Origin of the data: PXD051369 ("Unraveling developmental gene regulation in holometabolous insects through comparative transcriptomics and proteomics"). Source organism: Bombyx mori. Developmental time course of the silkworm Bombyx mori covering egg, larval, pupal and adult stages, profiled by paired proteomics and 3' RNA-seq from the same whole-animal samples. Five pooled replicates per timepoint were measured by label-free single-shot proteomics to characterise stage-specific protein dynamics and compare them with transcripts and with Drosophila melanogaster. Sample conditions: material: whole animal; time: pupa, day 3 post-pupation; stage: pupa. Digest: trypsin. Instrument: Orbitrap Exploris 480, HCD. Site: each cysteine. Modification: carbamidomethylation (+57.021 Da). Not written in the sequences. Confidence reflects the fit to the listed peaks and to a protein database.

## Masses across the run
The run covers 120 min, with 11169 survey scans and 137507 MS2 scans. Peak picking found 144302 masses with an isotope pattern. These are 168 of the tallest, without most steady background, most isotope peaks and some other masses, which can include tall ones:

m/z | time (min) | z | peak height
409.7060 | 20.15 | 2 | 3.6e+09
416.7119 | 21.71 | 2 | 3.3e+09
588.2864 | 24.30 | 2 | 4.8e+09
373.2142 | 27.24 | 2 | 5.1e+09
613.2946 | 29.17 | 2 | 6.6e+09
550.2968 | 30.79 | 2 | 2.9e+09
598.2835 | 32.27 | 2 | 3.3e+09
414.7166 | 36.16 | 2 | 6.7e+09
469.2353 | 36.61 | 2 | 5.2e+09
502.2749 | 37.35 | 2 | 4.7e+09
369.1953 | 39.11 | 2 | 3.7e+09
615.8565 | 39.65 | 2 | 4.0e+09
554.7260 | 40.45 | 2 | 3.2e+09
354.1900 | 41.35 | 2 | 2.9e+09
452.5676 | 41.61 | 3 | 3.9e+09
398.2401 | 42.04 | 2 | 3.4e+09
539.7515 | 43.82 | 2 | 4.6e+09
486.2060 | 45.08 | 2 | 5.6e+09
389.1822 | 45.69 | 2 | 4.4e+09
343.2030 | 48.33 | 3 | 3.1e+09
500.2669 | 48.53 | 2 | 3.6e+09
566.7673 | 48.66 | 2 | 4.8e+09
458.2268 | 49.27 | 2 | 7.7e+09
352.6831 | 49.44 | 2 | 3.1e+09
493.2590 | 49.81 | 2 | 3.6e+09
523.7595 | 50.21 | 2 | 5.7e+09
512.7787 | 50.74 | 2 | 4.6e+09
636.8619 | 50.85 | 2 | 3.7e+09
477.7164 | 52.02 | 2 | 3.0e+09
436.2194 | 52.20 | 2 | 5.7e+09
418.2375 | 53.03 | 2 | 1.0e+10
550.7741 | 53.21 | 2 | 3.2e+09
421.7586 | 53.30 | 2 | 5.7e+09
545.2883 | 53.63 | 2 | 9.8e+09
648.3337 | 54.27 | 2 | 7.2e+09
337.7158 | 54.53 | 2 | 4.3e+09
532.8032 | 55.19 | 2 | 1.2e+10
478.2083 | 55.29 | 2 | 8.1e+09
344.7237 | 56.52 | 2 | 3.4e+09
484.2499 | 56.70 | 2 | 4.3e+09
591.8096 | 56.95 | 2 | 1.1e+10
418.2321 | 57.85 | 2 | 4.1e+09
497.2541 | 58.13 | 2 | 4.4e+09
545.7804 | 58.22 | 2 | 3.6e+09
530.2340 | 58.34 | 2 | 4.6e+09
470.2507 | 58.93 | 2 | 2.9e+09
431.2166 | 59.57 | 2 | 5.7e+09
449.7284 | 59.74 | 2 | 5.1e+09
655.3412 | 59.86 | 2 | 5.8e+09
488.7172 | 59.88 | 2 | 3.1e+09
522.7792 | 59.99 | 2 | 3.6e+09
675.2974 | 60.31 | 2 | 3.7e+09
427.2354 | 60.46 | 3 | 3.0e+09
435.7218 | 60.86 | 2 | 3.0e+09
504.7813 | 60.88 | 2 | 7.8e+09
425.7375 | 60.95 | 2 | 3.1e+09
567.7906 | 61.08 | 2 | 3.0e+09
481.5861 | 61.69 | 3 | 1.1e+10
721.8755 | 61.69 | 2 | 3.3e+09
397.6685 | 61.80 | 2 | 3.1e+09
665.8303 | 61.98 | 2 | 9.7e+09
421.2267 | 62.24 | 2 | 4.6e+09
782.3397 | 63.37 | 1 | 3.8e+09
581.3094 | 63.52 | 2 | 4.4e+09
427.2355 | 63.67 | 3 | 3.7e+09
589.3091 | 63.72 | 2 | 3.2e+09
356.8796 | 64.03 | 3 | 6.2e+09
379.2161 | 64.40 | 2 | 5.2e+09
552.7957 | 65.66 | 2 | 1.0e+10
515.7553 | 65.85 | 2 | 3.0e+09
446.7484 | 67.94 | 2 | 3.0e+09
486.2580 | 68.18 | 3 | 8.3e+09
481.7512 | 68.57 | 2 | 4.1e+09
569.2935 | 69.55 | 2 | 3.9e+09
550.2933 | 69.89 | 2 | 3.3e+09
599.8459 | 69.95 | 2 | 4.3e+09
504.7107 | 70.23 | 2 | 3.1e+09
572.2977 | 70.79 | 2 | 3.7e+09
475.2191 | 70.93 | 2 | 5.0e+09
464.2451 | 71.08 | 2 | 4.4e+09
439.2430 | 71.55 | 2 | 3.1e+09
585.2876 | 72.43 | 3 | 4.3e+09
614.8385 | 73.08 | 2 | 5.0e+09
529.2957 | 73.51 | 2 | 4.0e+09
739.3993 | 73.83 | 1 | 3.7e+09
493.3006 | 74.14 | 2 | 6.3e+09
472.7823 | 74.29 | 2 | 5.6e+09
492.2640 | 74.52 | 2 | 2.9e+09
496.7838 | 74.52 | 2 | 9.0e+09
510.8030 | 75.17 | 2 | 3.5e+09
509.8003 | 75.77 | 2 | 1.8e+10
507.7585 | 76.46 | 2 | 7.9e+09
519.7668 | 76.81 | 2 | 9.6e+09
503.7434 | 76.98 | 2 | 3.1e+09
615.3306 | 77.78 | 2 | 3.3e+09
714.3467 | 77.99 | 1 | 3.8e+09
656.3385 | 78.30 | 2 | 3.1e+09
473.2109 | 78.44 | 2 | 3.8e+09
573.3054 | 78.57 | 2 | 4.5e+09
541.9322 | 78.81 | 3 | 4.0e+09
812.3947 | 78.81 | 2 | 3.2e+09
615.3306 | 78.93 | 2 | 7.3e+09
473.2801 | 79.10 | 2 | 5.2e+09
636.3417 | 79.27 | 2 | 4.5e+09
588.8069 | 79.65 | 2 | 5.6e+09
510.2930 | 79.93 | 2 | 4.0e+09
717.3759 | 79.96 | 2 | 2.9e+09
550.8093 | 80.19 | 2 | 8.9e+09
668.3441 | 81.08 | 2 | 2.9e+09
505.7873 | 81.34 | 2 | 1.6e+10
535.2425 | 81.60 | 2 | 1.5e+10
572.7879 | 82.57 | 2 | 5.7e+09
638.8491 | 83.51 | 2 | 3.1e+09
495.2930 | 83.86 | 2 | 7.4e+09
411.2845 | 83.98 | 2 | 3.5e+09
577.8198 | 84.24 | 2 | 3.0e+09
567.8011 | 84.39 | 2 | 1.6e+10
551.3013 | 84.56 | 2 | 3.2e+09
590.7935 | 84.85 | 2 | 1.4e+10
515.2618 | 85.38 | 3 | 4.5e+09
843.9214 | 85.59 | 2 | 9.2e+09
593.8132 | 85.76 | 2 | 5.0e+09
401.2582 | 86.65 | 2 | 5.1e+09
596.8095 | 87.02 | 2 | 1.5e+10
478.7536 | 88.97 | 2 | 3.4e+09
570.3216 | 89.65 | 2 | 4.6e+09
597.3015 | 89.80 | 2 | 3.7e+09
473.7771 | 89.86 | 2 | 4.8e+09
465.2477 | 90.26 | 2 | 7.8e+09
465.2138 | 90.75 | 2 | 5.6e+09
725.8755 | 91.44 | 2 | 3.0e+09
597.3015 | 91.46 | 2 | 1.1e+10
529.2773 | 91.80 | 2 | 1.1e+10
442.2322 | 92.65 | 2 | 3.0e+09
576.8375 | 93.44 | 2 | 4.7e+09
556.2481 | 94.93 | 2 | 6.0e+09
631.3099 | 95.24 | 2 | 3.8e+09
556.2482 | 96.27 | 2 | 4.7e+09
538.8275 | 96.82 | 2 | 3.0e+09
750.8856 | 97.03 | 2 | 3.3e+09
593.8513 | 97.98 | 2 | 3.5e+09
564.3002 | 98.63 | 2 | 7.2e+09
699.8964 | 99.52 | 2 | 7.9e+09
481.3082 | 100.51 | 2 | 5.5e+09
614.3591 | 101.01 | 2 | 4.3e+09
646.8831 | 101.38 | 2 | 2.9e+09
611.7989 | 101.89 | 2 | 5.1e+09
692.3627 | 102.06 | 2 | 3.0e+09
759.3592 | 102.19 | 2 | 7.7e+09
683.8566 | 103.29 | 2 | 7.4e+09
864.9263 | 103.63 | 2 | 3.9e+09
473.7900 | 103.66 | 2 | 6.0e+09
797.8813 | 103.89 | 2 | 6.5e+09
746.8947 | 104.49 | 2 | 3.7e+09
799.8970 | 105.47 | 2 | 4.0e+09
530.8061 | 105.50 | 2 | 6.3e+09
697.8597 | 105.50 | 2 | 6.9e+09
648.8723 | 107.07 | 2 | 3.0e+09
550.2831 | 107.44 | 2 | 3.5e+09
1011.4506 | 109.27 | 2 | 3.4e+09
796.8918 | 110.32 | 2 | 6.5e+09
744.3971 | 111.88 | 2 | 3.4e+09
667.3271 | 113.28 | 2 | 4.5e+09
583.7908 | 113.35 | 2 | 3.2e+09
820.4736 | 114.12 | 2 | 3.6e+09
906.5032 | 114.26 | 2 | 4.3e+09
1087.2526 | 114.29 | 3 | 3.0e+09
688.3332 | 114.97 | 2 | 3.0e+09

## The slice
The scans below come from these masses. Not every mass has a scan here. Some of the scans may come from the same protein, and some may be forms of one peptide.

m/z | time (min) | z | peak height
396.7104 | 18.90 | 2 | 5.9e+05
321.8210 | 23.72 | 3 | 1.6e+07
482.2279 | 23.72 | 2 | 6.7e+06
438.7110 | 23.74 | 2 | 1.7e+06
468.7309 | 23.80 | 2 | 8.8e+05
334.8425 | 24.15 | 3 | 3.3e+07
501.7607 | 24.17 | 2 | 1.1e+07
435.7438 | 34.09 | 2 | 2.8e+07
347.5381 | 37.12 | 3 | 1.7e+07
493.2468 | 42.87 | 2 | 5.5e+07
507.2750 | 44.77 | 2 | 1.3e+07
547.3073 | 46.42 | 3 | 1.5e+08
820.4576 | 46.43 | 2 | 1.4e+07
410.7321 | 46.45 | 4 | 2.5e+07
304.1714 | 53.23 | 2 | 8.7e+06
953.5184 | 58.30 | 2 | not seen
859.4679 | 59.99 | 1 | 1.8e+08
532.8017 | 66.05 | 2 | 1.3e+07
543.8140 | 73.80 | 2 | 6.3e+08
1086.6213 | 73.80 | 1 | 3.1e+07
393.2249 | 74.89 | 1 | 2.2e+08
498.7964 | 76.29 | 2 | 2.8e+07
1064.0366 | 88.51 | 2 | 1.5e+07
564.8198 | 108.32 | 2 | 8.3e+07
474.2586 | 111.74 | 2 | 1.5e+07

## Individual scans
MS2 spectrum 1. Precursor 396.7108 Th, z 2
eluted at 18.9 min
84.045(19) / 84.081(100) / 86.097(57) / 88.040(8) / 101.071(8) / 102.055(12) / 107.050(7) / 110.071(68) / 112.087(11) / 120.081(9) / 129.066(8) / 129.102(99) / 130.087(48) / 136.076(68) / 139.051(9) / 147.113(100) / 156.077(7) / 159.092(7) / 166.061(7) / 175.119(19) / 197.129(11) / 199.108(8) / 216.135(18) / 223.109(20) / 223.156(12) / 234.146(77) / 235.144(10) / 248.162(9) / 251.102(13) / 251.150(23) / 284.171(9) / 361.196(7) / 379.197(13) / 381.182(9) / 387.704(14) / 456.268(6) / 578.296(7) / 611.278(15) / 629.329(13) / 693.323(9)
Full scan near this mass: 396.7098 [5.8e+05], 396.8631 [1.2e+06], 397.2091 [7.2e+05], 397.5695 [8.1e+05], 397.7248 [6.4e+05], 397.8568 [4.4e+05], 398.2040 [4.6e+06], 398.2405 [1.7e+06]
Best match: none found

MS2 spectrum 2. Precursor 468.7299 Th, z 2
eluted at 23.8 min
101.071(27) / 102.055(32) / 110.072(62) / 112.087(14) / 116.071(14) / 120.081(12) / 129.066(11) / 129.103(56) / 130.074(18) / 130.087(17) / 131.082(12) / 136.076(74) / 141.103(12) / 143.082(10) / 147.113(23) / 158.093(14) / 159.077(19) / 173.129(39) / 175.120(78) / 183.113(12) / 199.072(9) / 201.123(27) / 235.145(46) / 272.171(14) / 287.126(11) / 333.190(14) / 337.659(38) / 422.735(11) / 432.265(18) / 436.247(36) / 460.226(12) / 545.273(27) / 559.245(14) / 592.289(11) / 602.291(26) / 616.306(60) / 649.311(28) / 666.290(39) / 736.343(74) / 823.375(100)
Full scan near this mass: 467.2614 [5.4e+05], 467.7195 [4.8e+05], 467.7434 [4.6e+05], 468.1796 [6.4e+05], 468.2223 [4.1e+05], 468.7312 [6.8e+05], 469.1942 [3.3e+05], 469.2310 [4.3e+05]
Best match: ISSGCGVTR (high)
Ion assignments: 175.120 (y1); 592.289 (y5); 649.311 (y6); 736.343 (y7); 823.375 (y8); 201.123 (b2); 158.093 (y1-NH3); 183.113 (b2-H2O); 173.129 (a2); 112.087 (imm R-NH3)

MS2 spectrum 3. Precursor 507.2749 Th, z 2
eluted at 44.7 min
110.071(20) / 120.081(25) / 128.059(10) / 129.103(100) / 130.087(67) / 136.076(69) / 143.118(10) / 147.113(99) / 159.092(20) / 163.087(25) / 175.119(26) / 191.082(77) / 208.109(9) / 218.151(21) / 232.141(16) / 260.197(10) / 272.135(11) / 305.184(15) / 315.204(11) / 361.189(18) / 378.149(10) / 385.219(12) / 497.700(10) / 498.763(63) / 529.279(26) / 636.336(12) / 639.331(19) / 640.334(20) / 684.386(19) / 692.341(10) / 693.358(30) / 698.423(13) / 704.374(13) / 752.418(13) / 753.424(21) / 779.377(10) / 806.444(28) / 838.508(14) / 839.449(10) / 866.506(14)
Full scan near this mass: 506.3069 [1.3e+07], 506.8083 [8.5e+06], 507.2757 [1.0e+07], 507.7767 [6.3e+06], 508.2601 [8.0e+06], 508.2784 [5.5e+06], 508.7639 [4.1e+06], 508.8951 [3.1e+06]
Best match: RLN[Deamidated]TFAYK (low)
Ion assignments: 147.113 (y1); 385.219 (b3); 704.374 (b6); 129.103 (y1-H2O); 130.087 (y1-NH3); 498.763 (p-NH3^2); 120.081 (imm F); 136.076 (imm Y)

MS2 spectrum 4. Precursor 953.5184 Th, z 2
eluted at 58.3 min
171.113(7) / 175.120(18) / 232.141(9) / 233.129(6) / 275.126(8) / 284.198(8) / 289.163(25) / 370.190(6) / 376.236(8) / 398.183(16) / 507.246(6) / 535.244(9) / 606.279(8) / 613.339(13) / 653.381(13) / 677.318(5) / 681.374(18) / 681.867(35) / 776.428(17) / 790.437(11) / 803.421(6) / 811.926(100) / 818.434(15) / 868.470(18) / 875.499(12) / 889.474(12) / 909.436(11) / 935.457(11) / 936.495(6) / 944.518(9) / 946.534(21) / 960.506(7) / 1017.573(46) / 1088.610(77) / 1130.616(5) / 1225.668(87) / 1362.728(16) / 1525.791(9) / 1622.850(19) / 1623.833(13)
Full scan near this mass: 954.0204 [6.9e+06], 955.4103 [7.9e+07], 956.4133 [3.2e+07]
Best match: none found

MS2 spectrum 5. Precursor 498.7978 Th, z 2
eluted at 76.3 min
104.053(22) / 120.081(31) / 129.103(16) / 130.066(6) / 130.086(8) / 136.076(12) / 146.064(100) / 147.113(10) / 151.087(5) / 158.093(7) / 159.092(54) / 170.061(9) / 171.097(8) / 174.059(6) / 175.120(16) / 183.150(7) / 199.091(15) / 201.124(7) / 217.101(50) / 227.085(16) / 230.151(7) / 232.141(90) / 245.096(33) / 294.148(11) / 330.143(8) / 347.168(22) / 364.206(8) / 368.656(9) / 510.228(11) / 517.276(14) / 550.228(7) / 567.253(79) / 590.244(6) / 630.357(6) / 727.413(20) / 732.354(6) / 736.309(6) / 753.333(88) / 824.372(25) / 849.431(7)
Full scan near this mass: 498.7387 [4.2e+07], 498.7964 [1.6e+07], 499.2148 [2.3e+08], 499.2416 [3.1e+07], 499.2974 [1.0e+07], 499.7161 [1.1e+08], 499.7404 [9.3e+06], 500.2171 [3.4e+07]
Best match: LGVPIDVAGR (very high)
Ion assignments: 175.120 (y1); 232.141 (y2); 517.276 (y5); 630.357 (y6); 727.413 (y7); 364.206 (y7^2); 158.093 (y1-NH3)

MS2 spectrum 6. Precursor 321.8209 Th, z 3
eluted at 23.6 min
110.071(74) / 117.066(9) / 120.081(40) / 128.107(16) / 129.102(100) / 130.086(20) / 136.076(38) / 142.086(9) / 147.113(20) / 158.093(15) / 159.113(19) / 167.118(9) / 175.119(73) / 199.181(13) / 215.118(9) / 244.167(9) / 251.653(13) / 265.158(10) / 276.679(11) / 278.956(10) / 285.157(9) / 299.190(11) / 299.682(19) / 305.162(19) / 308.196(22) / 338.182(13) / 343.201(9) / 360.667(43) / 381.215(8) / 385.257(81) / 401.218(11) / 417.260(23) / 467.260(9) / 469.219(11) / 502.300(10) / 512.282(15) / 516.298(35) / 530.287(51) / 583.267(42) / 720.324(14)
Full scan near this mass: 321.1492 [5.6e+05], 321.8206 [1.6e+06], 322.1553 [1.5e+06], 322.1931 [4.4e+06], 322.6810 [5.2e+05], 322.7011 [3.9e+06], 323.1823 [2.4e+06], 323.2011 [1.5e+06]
Best match: SGVHNMYR (very high)
Ion assignments: 175.119 (y1); 338.182 (y2); 469.219 (y3); 583.267 (y4); 720.324 (y5); 360.667 (y5^2); 158.093 (y1-NH3); 117.066 (a2); 110.071 (imm H); 136.076 (imm Y)

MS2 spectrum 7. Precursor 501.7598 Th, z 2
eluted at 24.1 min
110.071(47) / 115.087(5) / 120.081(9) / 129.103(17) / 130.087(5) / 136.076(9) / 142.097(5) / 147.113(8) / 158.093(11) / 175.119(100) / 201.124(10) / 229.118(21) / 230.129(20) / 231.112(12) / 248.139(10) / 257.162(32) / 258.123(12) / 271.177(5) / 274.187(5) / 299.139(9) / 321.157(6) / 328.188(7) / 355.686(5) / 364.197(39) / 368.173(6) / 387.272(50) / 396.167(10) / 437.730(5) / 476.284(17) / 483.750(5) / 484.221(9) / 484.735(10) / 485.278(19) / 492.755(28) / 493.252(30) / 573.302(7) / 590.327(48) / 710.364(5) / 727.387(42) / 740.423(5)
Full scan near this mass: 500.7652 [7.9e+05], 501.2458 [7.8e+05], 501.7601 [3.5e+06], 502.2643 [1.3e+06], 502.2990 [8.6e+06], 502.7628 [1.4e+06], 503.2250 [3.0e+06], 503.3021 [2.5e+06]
Best match: QFHNSTIR (very high)
Ion assignments: 175.119 (y1); 476.284 (y4); 590.327 (y5); 727.387 (y6); 364.197 (y6^2); 437.730 (y7^2); 158.093 (y1-NH3); 271.177 (y2-NH3); 230.129 (y4-NH3^2); 573.302 (y5-NH3); 710.364 (y6-NH3); 355.686 (y6-NH3^2); 258.123 (b2-H2O); 396.167 (b3-NH3); 248.139 (a2); 492.755 (p-H2O^2); 493.252 (p-NH3^2); 110.071 (imm H); 120.081 (imm F)

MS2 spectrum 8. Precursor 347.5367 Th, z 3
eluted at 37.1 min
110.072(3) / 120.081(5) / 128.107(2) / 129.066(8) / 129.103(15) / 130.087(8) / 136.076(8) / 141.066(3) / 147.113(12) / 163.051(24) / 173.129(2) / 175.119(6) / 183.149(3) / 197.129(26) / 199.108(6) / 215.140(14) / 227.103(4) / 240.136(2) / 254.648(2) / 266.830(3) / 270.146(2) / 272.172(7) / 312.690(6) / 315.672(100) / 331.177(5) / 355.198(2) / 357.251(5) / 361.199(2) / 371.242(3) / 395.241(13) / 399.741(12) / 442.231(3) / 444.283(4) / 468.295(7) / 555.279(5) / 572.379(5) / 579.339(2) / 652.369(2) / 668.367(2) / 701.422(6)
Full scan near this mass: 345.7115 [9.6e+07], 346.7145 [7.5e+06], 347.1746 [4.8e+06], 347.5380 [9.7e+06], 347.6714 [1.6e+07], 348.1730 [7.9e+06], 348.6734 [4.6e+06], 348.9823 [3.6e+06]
Best match: EIPEKSPIK (very high)
Ion assignments: 147.113 (y1); 357.251 (y3); 444.283 (y4); 572.379 (y5); 701.422 (y6); 399.741 (y7^2); 266.830 (y7^3); 129.103 (y1-H2O); 130.087 (y1-NH3); 215.140 (a2)

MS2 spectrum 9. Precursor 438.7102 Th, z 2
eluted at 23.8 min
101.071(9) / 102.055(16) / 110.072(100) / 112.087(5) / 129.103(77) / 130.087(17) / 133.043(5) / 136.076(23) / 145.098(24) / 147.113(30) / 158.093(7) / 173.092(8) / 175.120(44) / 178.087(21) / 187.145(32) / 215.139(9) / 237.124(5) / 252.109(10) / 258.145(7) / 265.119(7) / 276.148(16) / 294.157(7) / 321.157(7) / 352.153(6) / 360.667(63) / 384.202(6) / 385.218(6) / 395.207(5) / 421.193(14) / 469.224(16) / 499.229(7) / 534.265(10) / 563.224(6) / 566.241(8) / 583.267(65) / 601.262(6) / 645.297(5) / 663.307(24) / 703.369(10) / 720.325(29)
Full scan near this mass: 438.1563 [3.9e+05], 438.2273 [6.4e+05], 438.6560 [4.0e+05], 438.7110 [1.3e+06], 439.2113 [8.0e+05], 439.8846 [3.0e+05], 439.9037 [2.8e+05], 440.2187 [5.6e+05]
Compared with scan 6, the neutral mass is about 87.04 Da lighter. The two peak together, so the shorter may have broken off the longer in the ion source. Recurring here: that scan's y1, y3, y4, y5 and y5^2.
Best match: GVHNMYR (high)
Ion assignments: 175.120 (y1); 469.224 (y3); 583.267 (y4); 720.325 (y5); 360.667 (y5^2); 294.157 (b3); 158.093 (y1-NH3); 321.157 (y2-NH3); 566.241 (y4-NH3); 352.153 (y5-NH3^2); 276.148 (b3-H2O); 129.103 (a2); 252.109 (internal HN); 110.072 (imm H); 112.087 (imm R-NH3); 136.076 (imm Y)

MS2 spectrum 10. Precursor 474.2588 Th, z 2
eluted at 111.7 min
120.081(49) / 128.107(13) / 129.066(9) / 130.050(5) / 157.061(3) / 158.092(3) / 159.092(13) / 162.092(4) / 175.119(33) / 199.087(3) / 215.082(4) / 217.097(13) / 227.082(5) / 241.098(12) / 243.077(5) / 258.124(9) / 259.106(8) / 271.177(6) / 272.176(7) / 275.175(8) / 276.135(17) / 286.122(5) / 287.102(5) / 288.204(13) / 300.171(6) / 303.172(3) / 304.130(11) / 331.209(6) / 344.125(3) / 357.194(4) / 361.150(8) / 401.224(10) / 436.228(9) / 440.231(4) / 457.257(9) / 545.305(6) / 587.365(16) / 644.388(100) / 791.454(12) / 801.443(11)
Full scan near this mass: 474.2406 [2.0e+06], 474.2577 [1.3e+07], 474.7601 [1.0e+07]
Best match: [Acetyl]-NFGIWLR (high)
Ion assignments: 175.119 (y1); 288.204 (y2); 587.365 (y4); 644.388 (y5); 791.454 (y6); 157.061 (b1); 304.130 (b2); 361.150 (b3); 158.092 (y1-NH3); 271.177 (y2-NH3); 457.257 (y3-NH3); 286.122 (b2-H2O); 287.102 (b2-NH3); 344.125 (b3-NH3); 129.066 (a1); 276.135 (a2); 272.176 (internal IW-CO); 300.171 (internal IW); 357.194 (internal GIW); 120.081 (imm F); 159.092 (imm W)

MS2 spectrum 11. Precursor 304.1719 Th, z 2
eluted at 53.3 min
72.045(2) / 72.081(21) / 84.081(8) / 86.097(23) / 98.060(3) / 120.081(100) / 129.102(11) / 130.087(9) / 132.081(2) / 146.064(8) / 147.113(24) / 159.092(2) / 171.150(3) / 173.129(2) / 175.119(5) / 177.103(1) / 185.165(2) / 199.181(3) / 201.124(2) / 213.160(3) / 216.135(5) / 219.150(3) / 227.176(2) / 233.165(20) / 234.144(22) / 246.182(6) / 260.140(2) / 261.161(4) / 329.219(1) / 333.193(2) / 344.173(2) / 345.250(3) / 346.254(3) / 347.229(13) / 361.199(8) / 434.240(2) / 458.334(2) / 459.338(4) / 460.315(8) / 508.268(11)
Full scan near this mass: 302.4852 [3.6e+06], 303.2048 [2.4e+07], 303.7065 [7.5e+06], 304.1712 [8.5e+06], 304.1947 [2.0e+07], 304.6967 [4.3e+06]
Best match: unknown

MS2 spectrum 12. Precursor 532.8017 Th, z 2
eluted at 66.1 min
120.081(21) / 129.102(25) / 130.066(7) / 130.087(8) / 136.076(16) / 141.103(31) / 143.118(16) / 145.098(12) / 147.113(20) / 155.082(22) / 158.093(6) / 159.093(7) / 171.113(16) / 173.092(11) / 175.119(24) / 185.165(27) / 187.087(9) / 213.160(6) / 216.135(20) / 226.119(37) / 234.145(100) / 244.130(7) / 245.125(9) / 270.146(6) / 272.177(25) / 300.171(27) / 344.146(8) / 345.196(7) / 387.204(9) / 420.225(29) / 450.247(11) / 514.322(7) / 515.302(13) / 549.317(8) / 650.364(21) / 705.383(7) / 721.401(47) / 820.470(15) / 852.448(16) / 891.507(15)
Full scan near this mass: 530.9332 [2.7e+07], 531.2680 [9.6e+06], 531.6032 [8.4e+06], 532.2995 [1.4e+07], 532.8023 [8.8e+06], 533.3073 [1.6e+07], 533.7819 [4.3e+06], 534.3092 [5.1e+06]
Best match: ATAVATVFGAR picked at isotope +1 (very high)
Ion assignments: 175.119 (y1); 450.247 (y4); 549.317 (y5); 650.364 (y6); 721.401 (y7); 820.470 (y8); 891.507 (y9); 173.092 (b2); 244.130 (b3); 158.093 (y1-NH3); 155.082 (b2-H2O); 226.119 (b3-H2O); 145.098 (a2); 216.135 (a3); 120.081 (imm F)

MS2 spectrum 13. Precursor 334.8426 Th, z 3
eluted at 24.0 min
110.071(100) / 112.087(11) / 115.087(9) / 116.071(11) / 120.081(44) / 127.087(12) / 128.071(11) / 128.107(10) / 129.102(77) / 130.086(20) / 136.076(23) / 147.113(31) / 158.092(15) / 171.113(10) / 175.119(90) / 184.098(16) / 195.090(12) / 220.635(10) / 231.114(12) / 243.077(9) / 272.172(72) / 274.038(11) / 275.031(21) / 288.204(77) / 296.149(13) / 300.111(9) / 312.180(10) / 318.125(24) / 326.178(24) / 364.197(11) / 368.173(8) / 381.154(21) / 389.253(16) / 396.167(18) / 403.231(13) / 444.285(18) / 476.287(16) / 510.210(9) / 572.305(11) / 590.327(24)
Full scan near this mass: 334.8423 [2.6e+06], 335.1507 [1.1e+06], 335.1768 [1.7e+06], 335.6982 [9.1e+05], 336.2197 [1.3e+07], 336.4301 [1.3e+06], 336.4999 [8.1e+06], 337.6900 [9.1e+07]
The same neutral mass as scan 7, in a different charge state and at about the same time. Recurring here: that scan's y1, y4, y5 and y6^2.
Best match: QFHNSTIR (very high)
Ion assignments: 175.119 (y1); 288.204 (y2); 389.253 (y3); 476.287 (y4); 590.327 (y5); 364.197 (y6^2); 158.092 (y1-NH3); 396.167 (b3-NH3); 510.210 (b4-NH3); 110.071 (imm H); 112.087 (imm R-NH3); 120.081 (imm F)

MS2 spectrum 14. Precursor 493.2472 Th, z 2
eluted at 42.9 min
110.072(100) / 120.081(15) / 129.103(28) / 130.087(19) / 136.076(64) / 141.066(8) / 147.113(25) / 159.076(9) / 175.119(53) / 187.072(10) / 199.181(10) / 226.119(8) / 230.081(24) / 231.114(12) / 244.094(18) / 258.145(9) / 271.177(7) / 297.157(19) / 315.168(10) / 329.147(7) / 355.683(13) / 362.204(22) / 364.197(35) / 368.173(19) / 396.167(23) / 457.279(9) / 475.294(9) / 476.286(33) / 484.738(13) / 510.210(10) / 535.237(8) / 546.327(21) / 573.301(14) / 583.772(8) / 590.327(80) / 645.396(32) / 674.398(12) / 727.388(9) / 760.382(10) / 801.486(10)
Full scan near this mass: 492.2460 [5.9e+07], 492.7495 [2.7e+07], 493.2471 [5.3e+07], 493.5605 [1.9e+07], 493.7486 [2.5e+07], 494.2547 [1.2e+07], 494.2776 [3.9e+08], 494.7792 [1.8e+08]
Against scan 7, this peptide measures about 17.03 Da lighter. Recurring here: that scan's y1, y4, y5, y6 and y6^2.
Best match: [Gln->pyro-Glu]-QFHNSTIR (very high)
Ion assignments: 175.119 (y1); 476.286 (y4); 590.327 (y5); 727.388 (y6); 364.197 (y6^2); 396.167 (b3); 510.210 (b4); 271.177 (y2-NH3); 573.301 (y5-NH3); 355.683 (y6-NH3^2); 231.114 (a2); 368.173 (a3); 484.738 (p-NH3^2); 110.072 (imm H); 120.081 (imm F)

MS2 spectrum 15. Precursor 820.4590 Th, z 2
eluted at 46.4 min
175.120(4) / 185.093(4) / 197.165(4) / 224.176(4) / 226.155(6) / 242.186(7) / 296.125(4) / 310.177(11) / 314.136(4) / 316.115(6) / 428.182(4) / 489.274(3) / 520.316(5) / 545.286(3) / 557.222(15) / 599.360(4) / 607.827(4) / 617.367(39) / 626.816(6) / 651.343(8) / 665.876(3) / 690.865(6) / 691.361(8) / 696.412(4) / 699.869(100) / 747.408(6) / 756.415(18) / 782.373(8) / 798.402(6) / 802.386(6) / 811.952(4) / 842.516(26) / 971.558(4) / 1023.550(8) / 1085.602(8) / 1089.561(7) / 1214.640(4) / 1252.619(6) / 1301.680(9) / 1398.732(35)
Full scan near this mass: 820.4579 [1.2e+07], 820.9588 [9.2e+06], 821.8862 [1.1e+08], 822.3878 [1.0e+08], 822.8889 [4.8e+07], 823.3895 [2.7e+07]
Best match: KLPSENEPKPPLYK (very high)
Ion assignments: 310.177 (y2); 520.316 (y4); 617.367 (y5); 842.516 (y7); 971.558 (y8); 1085.602 (y9); 1214.640 (y10); 607.827 (y10^2); 1301.680 (y11); 651.343 (y11^2); 1398.732 (y12); 699.869 (y12^2); 756.415 (y13^2); 242.186 (b2); 798.402 (b7); 1023.550 (b9); 665.876 (b12^2); 747.408 (b13^2); 690.865 (y12-H2O^2); 691.361 (y12-NH3^2); 224.176 (b2-H2O); 811.952 (p-NH3^2); 185.093 (internal PS); 226.155 (internal PK); 296.125 (internal PSE-H2O); 314.136 (internal PSE); 428.182 (internal PSEN); 557.222 (internal PSENE); 696.412 (internal PKPPLY)

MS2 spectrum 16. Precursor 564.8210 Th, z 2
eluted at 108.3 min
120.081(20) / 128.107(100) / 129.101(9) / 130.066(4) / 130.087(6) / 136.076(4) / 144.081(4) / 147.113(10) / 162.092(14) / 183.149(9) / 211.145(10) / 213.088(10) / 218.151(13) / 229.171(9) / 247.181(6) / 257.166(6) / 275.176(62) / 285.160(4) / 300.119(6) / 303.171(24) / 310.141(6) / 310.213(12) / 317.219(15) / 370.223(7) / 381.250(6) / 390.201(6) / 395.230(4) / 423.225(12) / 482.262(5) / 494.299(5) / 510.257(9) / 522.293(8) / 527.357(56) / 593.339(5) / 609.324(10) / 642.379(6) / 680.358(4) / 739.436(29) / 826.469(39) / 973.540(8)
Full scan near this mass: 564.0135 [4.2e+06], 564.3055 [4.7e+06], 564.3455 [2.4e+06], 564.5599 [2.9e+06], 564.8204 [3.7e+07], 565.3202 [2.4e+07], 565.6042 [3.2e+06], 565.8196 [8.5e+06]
Best match: [Acetyl]-IFSPDPIVAK (moderate)
Ion assignments: 147.113 (y1); 218.151 (y2); 317.219 (y3); 527.357 (y5); 642.379 (y6); 739.436 (y7); 370.223 (y7^2); 826.469 (y8); 973.540 (y9); 303.171 (b2); 390.201 (b3); 129.101 (y1-H2O); 130.087 (y1-NH3); 285.160 (b2-H2O); 128.107 (a1); 275.176 (a2); 183.149 (internal PI-CO); 211.145 (internal PI); 213.088 (internal PD); 300.119 (internal SPD); 310.141 (internal PDP); 310.213 (internal PIV); 381.250 (internal PIVA); 423.225 (internal PDPI); 522.293 (internal PDPIV); 120.081 (imm F)

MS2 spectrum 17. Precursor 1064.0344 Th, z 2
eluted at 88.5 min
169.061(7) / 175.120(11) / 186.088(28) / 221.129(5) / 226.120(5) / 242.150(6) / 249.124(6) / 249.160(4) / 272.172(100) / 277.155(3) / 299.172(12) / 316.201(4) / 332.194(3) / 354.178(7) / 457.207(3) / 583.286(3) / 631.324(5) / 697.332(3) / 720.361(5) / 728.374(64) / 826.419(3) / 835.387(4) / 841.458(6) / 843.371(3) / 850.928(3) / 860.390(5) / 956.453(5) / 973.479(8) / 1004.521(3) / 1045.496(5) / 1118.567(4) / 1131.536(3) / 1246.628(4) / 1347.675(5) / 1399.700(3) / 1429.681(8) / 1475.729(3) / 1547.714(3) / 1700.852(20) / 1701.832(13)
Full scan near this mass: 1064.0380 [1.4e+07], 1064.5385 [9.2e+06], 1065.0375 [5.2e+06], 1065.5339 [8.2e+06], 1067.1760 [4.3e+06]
Best match: GQLQPQQTQNYLPPFDPR (very high)
Ion assignments: 175.120 (y1); 272.172 (y2); 631.324 (y5); 728.374 (y6); 841.458 (y7); 1004.521 (y8); 1118.567 (y9); 1246.628 (y10); 1347.675 (y11); 1475.729 (y12); 1700.852 (y14); 850.928 (y14^2); 186.088 (b2); 299.172 (b3); 1399.700 (b12); 169.061 (b2-NH3); 226.120 (internal QP); 242.150 (internal QL); 249.160 (internal YL-CO); 277.155 (internal YL); 354.178 (internal QPQ); 457.207 (internal PPFD); 583.286 (internal PQQTQ); 697.332 (internal PQQTQN)

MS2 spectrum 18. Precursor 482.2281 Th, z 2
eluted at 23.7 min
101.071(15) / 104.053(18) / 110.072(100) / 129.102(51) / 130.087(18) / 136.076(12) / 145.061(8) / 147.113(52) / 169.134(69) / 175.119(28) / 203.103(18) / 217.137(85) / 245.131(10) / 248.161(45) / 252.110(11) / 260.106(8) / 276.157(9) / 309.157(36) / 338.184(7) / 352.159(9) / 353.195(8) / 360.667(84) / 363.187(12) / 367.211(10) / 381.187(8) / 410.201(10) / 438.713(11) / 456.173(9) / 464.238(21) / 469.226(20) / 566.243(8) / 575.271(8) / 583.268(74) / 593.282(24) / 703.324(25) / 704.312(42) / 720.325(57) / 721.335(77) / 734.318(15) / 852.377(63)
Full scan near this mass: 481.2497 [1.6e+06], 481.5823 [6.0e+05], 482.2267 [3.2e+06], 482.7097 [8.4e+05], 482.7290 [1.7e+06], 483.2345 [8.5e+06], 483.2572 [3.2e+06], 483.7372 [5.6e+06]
The same neutral mass as scan 6, at another charge and at about the same time. Recurring here: that scan's y1, y2, y3, y4, y5 and y5^2.
Best match: SGVHNMYR (very high)
Ion assignments: 175.119 (y1); 338.184 (y2); 469.226 (y3); 583.268 (y4); 720.325 (y5); 360.667 (y5^2); 410.201 (y6^2); 438.713 (y7^2); 145.061 (b2); 381.187 (b4); 566.243 (y4-NH3); 353.195 (a4); 104.053 (imm M); 110.072 (imm H); 136.076 (imm Y)

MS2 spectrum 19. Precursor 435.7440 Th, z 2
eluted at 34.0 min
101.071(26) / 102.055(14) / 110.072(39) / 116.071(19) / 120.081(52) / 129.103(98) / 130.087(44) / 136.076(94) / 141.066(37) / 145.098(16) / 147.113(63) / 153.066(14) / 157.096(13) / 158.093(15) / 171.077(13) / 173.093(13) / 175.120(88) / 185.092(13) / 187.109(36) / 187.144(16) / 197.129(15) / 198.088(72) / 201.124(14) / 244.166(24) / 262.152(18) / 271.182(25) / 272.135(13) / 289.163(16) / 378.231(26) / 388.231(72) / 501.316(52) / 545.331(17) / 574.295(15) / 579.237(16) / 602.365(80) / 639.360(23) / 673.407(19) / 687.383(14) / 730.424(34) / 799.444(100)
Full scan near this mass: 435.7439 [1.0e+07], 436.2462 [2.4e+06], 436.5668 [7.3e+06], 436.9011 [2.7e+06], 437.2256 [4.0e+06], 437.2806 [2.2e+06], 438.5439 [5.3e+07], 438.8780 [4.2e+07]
Best match: no reliable match

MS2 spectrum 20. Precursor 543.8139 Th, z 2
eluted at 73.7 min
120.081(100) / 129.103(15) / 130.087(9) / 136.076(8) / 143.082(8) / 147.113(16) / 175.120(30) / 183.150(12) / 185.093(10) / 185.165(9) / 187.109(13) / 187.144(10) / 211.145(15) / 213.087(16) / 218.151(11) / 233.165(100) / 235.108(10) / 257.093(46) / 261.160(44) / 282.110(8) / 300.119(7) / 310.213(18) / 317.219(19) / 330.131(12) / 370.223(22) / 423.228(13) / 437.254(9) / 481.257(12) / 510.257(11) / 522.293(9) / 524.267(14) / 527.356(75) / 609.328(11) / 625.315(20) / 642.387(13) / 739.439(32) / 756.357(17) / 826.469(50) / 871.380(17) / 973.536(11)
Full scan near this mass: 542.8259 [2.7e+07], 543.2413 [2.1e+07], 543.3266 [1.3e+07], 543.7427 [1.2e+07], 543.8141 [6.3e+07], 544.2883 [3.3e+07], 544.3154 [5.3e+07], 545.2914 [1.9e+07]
Best match: IFSPDPIVAK (very high)
Ion assignments: 147.113 (y1); 218.151 (y2); 317.219 (y3); 527.356 (y5); 642.387 (y6); 739.439 (y7); 370.223 (y7^2); 826.469 (y8); 973.536 (y9); 261.160 (b2); 129.103 (y1-H2O); 130.087 (y1-NH3); 233.165 (a2); 183.150 (internal PI-CO); 185.093 (internal SP); 211.145 (internal PI); 213.087 (internal PD); 235.108 (internal FS); 282.110 (internal SPD-H2O); 300.119 (internal SPD); 310.213 (internal PIV); 423.228 (internal PDPI); 522.293 (internal PDPIV); 120.081 (imm F)

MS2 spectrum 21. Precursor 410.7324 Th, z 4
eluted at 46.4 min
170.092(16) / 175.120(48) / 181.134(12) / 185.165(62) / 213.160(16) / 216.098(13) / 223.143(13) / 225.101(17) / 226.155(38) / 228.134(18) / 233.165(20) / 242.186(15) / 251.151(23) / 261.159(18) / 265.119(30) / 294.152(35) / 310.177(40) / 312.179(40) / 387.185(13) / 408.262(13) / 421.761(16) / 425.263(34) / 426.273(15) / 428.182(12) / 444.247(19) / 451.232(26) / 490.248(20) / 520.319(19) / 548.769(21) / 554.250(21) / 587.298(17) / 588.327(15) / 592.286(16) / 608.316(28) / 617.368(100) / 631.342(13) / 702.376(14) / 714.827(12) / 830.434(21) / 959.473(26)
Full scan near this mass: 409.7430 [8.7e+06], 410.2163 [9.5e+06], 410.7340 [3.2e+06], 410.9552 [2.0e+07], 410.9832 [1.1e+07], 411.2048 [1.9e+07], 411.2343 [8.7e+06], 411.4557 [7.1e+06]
The same neutral mass as scan 15, in a different charge state and at about the same time. Recurring here: that scan's b2, y2, y4 and y5.
Best match: KLPSENEPKPPLYK (high)
Ion assignments: 310.177 (y2); 520.319 (y4); 617.368 (y5); 421.761 (y7^2); 242.186 (b2); 426.273 (b4); 444.247 (b12^3); 408.262 (b4-H2O); 428.182 (internal PSEN)
Likely co-fragmented peptide: VLNMSHEQNYLHR [z=4] - 175.120 (y1); 213.160 (b2); 312.179 (y2); 425.263 (y3); 588.327 (y4); 830.434 (y6); 959.473 (y7)

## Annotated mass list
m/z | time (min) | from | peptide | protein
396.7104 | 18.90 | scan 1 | unknown | -
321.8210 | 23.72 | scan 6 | SGVHNMYR | RpL18A
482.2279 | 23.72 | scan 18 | SGVHNMYR | RpL18A
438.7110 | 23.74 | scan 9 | GVHNMYR | RpL18A
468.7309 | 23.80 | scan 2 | ISSGCGVTR | -
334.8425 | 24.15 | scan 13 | QFHNSTIR | RpL18A
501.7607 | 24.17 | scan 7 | QFHNSTIR | RpL18A
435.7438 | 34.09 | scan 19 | unknown | -
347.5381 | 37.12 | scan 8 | EIPEKSPIK | RpL18A
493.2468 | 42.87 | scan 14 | [Gln->pyro-Glu]-QFHNSTIR | RpL18A
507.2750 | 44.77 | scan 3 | RLN[Deamidated]TFAYK (uncertain) | RpL18A, if the peptide is right
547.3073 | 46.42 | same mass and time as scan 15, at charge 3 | KLPSENEPKPPLYK | RpL18A
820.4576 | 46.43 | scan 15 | KLPSENEPKPPLYK | RpL18A
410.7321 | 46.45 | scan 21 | KLPSENEPKPPLYK | RpL18A
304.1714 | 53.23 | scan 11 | unknown | -
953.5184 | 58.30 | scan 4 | unknown | -
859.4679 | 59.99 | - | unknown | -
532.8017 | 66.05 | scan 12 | ATAVATVFGAR picked at isotope +1 | Cuticle protein (A0A8R2HNR9)
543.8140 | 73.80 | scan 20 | IFSPDPIVAK | RpL18A
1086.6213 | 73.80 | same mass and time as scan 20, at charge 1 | IFSPDPIVAK | RpL18A
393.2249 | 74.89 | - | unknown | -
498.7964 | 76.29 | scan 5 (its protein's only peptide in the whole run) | LGVPIDVAGR | Cameo2 (rests on one peptide)
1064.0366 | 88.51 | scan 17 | GQLQPQQTQNYLPPFDPR | Cuticle protein (A0A8R2HNR9)
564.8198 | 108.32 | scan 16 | [Acetyl]-IFSPDPIVAK (uncertain) | RpL18A, if the peptide is right
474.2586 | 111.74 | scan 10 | [Acetyl]-NFGIWLR | RpL18A

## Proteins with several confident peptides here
- Scans 6, 7, 8, 9, 10, 13, 14, 15, 18, 20 and 21: 7 peptides of 60S ribosomal protein L18a (RpL18A, Q5UAS0). These scans cover residues 16-29, 32-41, 66-74, 77-83, 88-95 and 144-151 of its 177 residues. Scans 3 and 16 may belong here too.
- Scans 12 and 17: 2 peptides of Cuticle protein (A0A8R2HNR9). These scans cover residues 49-66 and 503-513 of its 595 residues.